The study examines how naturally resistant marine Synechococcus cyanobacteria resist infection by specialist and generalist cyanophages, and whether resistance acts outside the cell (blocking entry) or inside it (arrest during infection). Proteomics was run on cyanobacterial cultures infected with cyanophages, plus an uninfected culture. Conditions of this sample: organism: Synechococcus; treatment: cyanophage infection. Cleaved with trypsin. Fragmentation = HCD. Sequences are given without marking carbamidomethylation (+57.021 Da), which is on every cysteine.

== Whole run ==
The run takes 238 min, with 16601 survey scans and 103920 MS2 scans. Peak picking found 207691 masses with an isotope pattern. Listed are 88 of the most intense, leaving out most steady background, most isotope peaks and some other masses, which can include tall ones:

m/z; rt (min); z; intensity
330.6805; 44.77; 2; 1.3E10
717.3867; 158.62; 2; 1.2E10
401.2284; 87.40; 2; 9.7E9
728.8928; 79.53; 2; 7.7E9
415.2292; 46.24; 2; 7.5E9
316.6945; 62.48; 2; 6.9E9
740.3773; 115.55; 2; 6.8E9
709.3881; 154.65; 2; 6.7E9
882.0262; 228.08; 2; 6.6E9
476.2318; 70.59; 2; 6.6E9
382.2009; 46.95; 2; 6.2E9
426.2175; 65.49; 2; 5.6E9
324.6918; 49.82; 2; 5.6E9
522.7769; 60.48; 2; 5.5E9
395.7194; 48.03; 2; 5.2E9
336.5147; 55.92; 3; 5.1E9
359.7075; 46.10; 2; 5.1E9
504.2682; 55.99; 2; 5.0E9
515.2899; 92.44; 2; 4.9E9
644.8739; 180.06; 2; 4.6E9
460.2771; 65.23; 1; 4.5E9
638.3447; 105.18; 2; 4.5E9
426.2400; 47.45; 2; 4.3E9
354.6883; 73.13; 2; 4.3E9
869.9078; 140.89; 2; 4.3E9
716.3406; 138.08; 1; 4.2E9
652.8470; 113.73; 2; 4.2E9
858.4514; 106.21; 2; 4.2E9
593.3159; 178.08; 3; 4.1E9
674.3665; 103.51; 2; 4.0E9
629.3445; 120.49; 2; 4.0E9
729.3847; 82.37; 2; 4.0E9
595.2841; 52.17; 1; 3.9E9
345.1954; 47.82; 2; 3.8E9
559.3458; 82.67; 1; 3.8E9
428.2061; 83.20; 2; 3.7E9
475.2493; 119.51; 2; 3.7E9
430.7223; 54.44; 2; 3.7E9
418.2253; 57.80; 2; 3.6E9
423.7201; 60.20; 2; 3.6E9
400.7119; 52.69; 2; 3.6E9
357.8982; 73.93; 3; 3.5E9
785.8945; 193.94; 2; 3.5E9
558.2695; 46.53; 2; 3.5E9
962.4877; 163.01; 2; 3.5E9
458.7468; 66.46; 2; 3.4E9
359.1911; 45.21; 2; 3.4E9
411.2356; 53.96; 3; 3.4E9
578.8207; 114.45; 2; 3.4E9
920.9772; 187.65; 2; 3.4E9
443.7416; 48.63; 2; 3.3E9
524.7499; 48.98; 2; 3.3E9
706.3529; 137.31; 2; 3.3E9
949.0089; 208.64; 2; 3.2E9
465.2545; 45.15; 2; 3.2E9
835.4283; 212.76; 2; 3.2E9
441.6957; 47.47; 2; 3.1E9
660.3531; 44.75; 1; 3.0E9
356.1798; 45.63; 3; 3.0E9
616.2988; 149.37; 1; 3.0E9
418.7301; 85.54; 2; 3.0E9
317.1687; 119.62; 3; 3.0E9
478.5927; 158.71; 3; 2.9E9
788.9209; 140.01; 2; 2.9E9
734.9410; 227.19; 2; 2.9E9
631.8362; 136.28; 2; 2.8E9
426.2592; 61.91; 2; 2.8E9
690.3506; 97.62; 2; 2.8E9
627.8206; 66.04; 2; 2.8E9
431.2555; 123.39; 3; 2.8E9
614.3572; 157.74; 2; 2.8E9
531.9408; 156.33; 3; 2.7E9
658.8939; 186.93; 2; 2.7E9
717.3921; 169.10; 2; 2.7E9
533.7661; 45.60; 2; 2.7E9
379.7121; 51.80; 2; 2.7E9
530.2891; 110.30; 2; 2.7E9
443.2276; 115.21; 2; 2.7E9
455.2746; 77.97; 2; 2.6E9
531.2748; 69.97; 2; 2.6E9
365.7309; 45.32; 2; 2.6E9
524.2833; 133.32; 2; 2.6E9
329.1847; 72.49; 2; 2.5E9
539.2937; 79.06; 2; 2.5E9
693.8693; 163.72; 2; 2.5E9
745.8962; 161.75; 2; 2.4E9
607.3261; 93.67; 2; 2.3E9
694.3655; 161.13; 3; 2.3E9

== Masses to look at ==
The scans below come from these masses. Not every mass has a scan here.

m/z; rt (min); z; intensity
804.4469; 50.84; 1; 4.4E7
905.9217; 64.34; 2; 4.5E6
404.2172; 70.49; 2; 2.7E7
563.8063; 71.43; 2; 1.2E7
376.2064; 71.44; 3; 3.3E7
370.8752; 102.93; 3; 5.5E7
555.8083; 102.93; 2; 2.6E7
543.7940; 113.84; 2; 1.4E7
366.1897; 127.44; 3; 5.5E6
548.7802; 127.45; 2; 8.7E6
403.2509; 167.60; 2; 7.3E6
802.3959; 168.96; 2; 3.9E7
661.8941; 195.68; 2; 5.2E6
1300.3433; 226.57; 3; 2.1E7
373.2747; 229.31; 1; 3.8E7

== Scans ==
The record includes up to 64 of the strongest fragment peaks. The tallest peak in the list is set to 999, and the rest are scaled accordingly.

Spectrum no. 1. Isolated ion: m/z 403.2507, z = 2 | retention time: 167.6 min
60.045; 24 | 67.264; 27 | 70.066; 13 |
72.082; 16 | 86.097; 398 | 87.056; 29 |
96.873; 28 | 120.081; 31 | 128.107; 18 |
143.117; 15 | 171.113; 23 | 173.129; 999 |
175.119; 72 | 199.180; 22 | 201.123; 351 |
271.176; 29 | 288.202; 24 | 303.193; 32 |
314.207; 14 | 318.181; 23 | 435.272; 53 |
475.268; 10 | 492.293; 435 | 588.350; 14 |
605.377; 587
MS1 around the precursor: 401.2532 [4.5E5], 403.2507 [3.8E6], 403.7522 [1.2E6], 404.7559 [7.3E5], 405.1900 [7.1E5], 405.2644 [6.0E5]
Best hit: SLLGFIR - 99%
Marked peaks: 60.045 [a1]; 86.097 [L/I immonium]; 120.081 [F immonium]; 143.117 [LG-28 internal]; 171.113 [LG internal]; 173.129 [a2]; 175.119 [y1]; 201.123 [b2]; 271.176 [y2-17]; 288.202 [y2]; 303.193 [y5(2+)]; 314.207 [b3]; 318.181 [LGF internal]; 435.272 [y3]; 475.268 [y4-17]; 492.293 [y4]; 588.350 [y5-17]; 605.377 [y5]

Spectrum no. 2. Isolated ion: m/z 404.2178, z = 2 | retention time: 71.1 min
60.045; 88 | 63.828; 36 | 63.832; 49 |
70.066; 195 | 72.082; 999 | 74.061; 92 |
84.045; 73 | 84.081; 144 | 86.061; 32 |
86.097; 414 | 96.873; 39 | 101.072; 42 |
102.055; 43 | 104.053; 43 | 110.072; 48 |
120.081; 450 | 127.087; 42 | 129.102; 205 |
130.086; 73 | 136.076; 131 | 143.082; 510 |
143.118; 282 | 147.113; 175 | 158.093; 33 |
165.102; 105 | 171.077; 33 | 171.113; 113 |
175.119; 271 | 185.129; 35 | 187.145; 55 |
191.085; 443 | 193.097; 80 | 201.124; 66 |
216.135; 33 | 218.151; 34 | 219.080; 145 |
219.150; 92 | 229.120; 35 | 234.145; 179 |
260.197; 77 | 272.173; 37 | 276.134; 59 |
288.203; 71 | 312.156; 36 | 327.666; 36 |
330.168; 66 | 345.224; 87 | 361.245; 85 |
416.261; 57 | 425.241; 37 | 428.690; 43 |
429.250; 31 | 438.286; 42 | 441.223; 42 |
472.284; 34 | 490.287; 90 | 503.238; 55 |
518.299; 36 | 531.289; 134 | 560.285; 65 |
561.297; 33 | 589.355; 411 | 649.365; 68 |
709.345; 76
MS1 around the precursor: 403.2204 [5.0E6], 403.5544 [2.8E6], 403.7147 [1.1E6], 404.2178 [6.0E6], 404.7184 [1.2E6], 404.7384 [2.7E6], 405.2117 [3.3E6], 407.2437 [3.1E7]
Best hit: SMVETIK - 99%
Marked peaks: 60.045 [a1]; 72.082 [V immonium]; 74.061 [T immonium]; 84.045 [E-18 immonium]; 84.081 [K-17 immonium]; 86.097 [L/I immonium]; 102.055 [E immonium]; 104.053 [M immonium]; 129.102 [y1-18]; 130.086 [y1-17]; 147.113 [y1]; 191.085 [a2]; 219.080 [b2]; 260.197 [y2]; 312.156 [VET-18 internal]; 330.168 [VET internal]; 361.245 [y3]; 490.287 [y4]; 589.355 [y5]

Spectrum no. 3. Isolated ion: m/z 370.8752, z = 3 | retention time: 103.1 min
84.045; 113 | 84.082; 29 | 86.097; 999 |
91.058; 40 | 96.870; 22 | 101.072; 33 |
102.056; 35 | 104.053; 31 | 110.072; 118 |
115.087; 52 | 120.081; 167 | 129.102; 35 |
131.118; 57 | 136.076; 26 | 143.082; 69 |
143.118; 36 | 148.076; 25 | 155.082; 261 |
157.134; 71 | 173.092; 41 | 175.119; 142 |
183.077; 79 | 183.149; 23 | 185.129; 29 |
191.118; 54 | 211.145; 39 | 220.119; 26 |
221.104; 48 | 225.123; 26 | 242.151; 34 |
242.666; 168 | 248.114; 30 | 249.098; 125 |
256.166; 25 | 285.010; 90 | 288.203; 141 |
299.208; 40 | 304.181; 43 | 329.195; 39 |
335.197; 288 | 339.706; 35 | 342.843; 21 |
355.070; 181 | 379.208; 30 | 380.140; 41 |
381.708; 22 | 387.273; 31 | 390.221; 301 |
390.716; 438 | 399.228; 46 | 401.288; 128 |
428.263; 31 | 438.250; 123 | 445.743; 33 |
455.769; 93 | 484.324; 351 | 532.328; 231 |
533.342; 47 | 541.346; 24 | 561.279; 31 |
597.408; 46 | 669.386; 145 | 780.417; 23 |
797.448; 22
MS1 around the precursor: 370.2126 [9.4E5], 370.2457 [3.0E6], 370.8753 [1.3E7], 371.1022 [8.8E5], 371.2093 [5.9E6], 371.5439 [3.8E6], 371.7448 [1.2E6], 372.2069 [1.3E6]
Best hit: EALQHMIIR - 99%
Marked peaks: 84.045 [E-18 immonium]; 86.097 [L/I immonium]; 101.072 [Q immonium]; 102.056 [a1]; 104.053 [M immonium]; 110.072 [H immonium]; 157.134 [AL-28 internal]; 173.092 [a2]; 175.119 [y1]; 183.077 [b2-18]; 185.129 [AL internal]; 242.151 [LQ internal]; 288.203 [y2]; 304.181 [y7(3+)]; 335.197 [y5(2+)]; 379.208 [LQH internal]; 390.716 [y6-17(2+)]; 399.228 [y6(2+)]; 401.288 [y3]; 455.769 [y7(2+)]; 532.328 [y4]; 561.279 [b5-18]; 669.386 [y5]; 780.417 [y6-17]; 797.448 [y6]

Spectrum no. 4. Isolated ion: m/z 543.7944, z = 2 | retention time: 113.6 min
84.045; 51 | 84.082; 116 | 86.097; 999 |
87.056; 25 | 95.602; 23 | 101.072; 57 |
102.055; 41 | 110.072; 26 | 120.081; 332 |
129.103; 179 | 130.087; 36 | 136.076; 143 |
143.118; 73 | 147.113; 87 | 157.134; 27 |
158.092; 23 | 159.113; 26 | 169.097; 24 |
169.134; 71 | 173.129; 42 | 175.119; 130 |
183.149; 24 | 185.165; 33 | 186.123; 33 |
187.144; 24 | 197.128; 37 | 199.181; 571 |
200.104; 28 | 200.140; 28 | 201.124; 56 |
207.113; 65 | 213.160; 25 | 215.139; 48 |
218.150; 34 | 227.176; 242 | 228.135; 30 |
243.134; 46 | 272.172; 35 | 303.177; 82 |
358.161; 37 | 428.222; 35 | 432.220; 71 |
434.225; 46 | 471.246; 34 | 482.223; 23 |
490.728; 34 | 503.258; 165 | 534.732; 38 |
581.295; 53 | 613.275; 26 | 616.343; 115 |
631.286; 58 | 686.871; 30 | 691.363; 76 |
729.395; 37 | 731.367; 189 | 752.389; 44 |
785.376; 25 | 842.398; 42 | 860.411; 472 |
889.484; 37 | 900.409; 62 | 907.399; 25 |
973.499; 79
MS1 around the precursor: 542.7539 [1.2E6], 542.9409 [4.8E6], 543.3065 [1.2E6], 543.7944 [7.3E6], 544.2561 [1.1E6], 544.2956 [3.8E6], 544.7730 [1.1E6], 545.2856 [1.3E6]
Best hit: LLEDLAEQR - 99%
Marked peaks: 84.045 [E-18 immonium]; 86.097 [L/I immonium]; 101.072 [Q immonium]; 102.055 [E immonium]; 158.092 [y1-17]; 175.119 [y1]; 199.181 [a2]; 215.139 [LE-28 internal]; 227.176 [b2]; 243.134 [LE internal]; 303.177 [y2]; 358.161 [LED internal]; 432.220 [y3]; 471.246 [b4]; 503.258 [y4]; 616.343 [y5]; 731.367 [y6]; 842.398 [y7-18]; 860.411 [y7]; 973.499 [y8]

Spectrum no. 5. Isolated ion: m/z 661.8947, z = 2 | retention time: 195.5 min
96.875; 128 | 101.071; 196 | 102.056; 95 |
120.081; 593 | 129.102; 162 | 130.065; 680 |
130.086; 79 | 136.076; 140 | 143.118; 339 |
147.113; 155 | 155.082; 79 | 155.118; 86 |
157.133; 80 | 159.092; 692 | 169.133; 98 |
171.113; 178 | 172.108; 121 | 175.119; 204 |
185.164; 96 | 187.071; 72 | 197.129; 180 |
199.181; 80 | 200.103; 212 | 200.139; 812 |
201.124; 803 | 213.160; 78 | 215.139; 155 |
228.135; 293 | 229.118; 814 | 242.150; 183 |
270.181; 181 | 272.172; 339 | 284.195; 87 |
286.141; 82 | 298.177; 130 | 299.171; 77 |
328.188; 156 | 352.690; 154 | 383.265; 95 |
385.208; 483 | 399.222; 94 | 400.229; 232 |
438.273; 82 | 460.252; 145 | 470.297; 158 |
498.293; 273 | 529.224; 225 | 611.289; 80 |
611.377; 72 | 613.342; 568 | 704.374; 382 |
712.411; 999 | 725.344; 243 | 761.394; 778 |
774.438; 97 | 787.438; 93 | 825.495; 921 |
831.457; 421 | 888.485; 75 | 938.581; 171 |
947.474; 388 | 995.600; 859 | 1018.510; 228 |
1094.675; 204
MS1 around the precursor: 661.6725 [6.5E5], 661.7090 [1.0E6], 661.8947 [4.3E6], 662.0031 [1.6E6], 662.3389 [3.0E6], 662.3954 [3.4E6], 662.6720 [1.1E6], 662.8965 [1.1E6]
Best hit: DIVGLLVNVQPR - 99%
Marked peaks: 101.071 [Q immonium]; 143.118 [GL-28 internal]; 171.113 [GL internal]; 175.119 [y1]; 185.164 [IV-28 internal]; 200.139 [VQ-28 internal]; 201.124 [a2]; 213.160 [IV internal]; 228.135 [VQ internal]; 229.118 [b2]; 270.181 [IVG internal]; 272.172 [y2]; 284.195 [GLL internal]; 328.188 [b3]; 383.265 [IVGL internal]; 385.208 [b4]; 400.229 [y3]; 470.297 [a5]; 498.293 [b5]; 611.377 [b6]; 613.342 [y5]; 712.411 [y6]; 825.495 [y7]; 938.581 [y8]; 995.600 [y9]; 1094.675 [y10]

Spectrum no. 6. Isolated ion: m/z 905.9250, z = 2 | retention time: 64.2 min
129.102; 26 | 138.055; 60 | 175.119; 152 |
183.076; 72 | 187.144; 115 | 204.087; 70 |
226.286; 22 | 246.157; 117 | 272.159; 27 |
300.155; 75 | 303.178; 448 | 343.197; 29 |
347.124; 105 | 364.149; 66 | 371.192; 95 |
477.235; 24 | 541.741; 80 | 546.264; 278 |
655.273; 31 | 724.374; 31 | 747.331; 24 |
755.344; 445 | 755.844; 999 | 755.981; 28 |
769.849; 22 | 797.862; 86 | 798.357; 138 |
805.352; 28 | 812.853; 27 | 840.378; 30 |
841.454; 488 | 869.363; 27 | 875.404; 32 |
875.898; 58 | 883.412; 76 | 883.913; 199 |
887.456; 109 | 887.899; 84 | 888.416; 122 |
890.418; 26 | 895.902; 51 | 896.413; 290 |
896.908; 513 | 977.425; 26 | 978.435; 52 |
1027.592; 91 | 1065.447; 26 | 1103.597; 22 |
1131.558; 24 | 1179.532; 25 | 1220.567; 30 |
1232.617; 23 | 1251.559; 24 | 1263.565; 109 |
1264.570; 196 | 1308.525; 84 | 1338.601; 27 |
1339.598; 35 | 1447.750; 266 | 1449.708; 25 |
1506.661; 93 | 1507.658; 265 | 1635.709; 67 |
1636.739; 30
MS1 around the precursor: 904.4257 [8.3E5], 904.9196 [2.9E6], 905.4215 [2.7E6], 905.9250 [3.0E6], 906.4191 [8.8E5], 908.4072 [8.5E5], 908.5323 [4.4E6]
Best hit: no reliable match

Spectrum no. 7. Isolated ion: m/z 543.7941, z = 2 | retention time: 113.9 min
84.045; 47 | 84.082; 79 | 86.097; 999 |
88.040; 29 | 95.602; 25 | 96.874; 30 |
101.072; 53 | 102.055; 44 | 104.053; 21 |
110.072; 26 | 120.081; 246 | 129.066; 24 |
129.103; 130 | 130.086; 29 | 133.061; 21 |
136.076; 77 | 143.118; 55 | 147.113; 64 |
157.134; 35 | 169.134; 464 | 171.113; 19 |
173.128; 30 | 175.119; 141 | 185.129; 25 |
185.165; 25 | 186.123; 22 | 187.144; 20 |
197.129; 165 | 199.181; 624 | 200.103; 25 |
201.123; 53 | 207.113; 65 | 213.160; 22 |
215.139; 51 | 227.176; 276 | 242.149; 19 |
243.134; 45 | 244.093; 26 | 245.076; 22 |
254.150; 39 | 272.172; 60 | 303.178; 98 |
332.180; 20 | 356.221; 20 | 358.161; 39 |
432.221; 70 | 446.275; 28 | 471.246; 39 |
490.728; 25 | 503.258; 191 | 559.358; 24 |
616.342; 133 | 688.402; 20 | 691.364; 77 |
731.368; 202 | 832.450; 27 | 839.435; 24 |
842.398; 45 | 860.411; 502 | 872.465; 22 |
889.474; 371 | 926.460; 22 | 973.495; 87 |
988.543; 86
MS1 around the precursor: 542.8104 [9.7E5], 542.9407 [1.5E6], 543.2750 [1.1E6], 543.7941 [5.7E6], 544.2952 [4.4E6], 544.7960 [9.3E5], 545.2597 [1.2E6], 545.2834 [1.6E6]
The same precursor as scan 4 and at about the same time. Recurring here: that scan's y1, y2, y3, y4, y5, y6, y7 and y8.
Best hit: LLEDLAEQR - 99%
Marked peaks: 84.045 [E-18 immonium]; 86.097 [L/I immonium]; 88.040 [D immonium]; 101.072 [Q immonium]; 102.055 [E immonium]; 157.134 [LA-28 internal]; 175.119 [y1]; 185.129 [LA internal]; 199.181 [a2]; 215.139 [LE-28 internal]; 227.176 [b2]; 243.134 [LE internal]; 245.076 [ED internal]; 303.178 [y2]; 356.221 [b3]; 358.161 [LED internal]; 432.221 [y3]; 471.246 [b4]; 503.258 [y4]; 616.342 [y5]; 731.368 [y6]; 842.398 [y7-18]; 860.411 [y7]; 973.495 [y8]

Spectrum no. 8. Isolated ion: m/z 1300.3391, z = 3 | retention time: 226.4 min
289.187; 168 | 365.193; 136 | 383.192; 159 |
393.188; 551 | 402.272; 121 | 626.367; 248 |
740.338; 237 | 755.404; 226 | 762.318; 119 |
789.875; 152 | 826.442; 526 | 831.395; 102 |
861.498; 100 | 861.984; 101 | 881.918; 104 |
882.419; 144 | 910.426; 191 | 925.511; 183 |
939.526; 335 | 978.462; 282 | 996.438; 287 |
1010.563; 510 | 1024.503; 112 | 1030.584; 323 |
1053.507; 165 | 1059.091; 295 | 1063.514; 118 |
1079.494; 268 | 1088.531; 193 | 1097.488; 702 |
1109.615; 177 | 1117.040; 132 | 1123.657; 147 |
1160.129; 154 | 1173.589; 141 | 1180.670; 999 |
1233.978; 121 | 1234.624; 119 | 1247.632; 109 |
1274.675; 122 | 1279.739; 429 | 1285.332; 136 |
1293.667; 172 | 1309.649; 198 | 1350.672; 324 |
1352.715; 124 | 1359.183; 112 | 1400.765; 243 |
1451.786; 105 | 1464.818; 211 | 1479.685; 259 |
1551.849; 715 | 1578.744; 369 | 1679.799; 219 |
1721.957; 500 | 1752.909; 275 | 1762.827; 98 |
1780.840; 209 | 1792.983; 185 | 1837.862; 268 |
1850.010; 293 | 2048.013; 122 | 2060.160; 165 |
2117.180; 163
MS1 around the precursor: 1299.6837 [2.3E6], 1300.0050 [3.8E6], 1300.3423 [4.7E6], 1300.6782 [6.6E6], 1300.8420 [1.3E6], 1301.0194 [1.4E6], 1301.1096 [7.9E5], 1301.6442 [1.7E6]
Best hit: TPGHPETFETPGVEVTTGPLGAGISNAVGLAIAESHLAAK as its M+2 isotope - 99%
Marked peaks: 289.187 [y3]; 365.193 [a4]; 383.192 [PGVE internal]; 393.188 [b4]; 402.272 [y4]; 626.367 [y6]; 740.338 [b14(2+)]; 755.404 [y7]; 789.875 [b15(2+)]; 826.442 [y8]; 831.395 [b16-18(2+)]; 881.918 [b17-18(2+)]; 882.419 [b17-18(2+) iso1]; 910.426 [b18-18(2+)]; 925.511 [y20(2+)]; 939.526 [y9]; 996.438 [b9]; 1010.563 [y10]; 1024.503 [b20(2+)]; 1030.584 [y22(2+)]; 1059.091 [y23(2+)]; 1088.531 [b22(2+)]; 1097.488 [b10]; 1109.615 [y24(2+)]; 1117.040 [b23(2+)]; 1123.657 [y11]; 1160.129 [y25(2+)]; 1173.589 [b24(2+)]; 1180.670 [y12]; 1279.739 [y13]; 1293.667 [p-18(3+)]; 1309.649 [b27(2+)]; 1350.672 [b28-17(2+)]; 1359.183 [b28(2+)]; 1400.765 [y30(2+)]; 1464.818 [y15]; 1479.685 [b14]; 1551.849 [y16]; 1578.744 [b15]; 1679.799 [b16]; 1721.957 [y18]; 1752.909 [y36(2+)]; 1762.827 [b17-18]; 1780.840 [b17]; 1792.983 [y19]; 1837.862 [b18]; 1850.010 [y20]; 2048.013 [b20]; 2060.160 [y22]; 2117.180 [y23]

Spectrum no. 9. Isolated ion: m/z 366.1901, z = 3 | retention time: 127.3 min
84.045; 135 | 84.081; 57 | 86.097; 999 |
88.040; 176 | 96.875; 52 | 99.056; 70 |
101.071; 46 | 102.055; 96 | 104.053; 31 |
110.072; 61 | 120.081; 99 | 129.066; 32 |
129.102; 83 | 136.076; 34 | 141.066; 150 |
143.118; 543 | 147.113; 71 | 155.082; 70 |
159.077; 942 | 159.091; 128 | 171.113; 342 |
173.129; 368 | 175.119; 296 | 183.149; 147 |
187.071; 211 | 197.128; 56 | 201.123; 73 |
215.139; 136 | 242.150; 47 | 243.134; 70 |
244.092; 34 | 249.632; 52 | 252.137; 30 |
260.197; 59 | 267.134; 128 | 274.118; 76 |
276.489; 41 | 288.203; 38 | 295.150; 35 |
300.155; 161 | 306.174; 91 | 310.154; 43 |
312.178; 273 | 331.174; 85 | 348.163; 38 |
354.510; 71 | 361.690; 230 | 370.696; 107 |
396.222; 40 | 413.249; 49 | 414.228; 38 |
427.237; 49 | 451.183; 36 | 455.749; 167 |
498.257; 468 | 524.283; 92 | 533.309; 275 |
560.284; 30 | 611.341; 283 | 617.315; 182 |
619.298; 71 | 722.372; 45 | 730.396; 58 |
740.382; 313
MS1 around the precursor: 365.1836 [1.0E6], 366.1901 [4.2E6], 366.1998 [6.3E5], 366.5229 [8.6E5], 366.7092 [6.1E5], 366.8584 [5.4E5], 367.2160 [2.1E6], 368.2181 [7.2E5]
Best hit: DAGLEIWHR - 99%
Marked peaks: 84.045 [E-18 immonium]; 86.097 [L/I immonium]; 88.040 [a1]; 101.071 [AG-28 internal]; 102.055 [E immonium]; 110.072 [H immonium]; 129.066 [AG internal]; 143.118 [GL-28 internal]; 159.077 [a2]; 159.091 [W immonium]; 171.113 [GL internal]; 175.119 [y1]; 187.071 [b2]; 215.139 [LE-28 internal]; 242.150 [AGL internal]; 243.134 [LE internal]; 244.092 [b3]; 249.632 [y3(2+)]; 295.150 [y2-17]; 300.155 [GLE internal]; 306.174 [y4(2+)]; 312.178 [y2]; 361.690 [y5-18(2+)]; 370.696 [y5(2+)]; 427.237 [y6(2+)]; 455.749 [y7(2+)]; 498.257 [y3]; 611.341 [y4]; 722.372 [y5-18]; 740.382 [y5]

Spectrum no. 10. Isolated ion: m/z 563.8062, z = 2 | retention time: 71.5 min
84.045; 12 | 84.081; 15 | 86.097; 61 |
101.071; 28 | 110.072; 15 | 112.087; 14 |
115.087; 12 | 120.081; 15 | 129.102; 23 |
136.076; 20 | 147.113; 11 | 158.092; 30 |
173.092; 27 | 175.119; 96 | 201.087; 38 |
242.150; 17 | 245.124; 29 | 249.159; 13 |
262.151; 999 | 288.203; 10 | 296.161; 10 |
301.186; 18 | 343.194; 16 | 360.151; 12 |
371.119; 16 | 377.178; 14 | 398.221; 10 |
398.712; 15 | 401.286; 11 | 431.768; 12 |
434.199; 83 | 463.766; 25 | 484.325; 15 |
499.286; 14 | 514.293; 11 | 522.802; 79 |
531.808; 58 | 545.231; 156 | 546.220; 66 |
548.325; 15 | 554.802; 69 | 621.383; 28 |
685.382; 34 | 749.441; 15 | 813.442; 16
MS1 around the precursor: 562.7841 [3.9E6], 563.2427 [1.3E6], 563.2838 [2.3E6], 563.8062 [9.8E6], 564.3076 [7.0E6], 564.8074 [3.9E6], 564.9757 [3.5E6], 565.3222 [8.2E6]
Relative to scan 3, this peptide measures about 15.99 Da heavier. Recurring here: that scan's y1, y2 and y3. Moved by the same mass, divided by the ion's charge: that scan's y4 to 548.325, y5 to 685.382, y5(2+) to 343.194, y6 to 813.442, y7(2+) to 463.766.
Best hit: EALQHM[Oxidation]IIR - 99%
Marked peaks: 84.045 [E-18 immonium]; 86.097 [L/I immonium]; 101.071 [Q immonium]; 110.072 [H immonium]; 112.087 [R-17 immonium]; 158.092 [y1-17]; 173.092 [a2]; 175.119 [y1]; 201.087 [b2]; 288.203 [y2]; 296.161 [b3-18]; 343.194 [y5(2+)]; 398.712 [y6-17(2+)]; 401.286 [y3]; 431.768 [y7-64(2+)]; 463.766 [y7(2+)]; 484.325 [y4-64]; 499.286 [y8(2+)]; 531.808 [p-64(2+)]; 548.325 [y4]; 554.802 [p-18(2+)]; 621.383 [y5-64]; 685.382 [y5]; 749.441 [y6-64]; 813.442 [y6]

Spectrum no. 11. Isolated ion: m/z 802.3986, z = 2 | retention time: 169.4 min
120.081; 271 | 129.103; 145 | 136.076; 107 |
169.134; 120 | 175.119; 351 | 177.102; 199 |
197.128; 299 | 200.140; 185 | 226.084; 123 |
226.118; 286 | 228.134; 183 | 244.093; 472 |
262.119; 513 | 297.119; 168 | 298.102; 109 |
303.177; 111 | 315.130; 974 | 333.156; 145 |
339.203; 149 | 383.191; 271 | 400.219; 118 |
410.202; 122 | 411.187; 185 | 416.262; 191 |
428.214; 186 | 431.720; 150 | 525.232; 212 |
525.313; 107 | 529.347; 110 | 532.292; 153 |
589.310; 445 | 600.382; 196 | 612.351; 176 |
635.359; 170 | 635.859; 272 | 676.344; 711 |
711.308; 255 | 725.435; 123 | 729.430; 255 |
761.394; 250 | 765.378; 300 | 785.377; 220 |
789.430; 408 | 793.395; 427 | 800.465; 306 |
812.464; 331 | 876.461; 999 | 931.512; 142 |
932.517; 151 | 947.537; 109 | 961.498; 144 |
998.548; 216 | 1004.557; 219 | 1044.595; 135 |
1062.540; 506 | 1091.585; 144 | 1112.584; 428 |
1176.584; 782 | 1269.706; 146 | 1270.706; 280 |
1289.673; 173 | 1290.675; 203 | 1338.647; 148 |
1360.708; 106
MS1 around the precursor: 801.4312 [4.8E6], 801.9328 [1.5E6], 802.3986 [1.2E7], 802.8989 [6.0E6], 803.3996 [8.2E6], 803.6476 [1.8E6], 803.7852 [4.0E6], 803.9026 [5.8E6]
Best hit: QDAINWSLSGPM[Oxidation]LR - 99%
Marked peaks: 175.119 [y1]; 200.140 [IN-28 internal]; 226.084 [b2-18]; 228.134 [IN internal]; 244.093 [b2]; 297.119 [b3-18]; 298.102 [b3-17]; 315.130 [b3]; 400.219 [a4]; 410.202 [b4-18]; 411.187 [b4-17]; 428.214 [b4]; 525.232 [b5-17]; 525.313 [y5-64]; 532.292 [y4]; 589.310 [y5]; 612.351 [y6-64]; 676.344 [y6]; 711.308 [b6-17]; 725.435 [y7-64]; 789.430 [y7]; 793.395 [p-18(2+)]; 812.464 [y8-64]; 876.461 [y8]; 998.548 [y9-64]; 1062.540 [y9]; 1112.584 [y10-64]; 1176.584 [y10]; 1289.673 [y11]; 1290.675 [y11 iso1]; 1360.708 [y12]

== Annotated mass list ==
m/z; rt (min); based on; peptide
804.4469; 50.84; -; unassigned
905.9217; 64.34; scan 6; unassigned
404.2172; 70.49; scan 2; SMVETIK
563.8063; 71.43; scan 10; EALQHM[Oxidation]IIR
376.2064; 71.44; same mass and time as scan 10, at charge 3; EALQHM[Oxidation]IIR
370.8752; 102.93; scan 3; EALQHMIIR
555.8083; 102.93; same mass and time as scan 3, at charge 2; EALQHMIIR
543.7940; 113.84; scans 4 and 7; LLEDLAEQR
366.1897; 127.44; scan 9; DAGLEIWHR
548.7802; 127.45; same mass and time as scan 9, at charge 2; DAGLEIWHR
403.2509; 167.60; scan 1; SLLGFIR
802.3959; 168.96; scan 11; QDAINWSLSGPM[Oxidation]LR
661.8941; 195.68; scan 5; DIVGLLVNVQPR
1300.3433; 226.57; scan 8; TPGHPETFETPGVEVTTGPLGAGISNAVGLAIAESHLAAK as its M+2 isotope
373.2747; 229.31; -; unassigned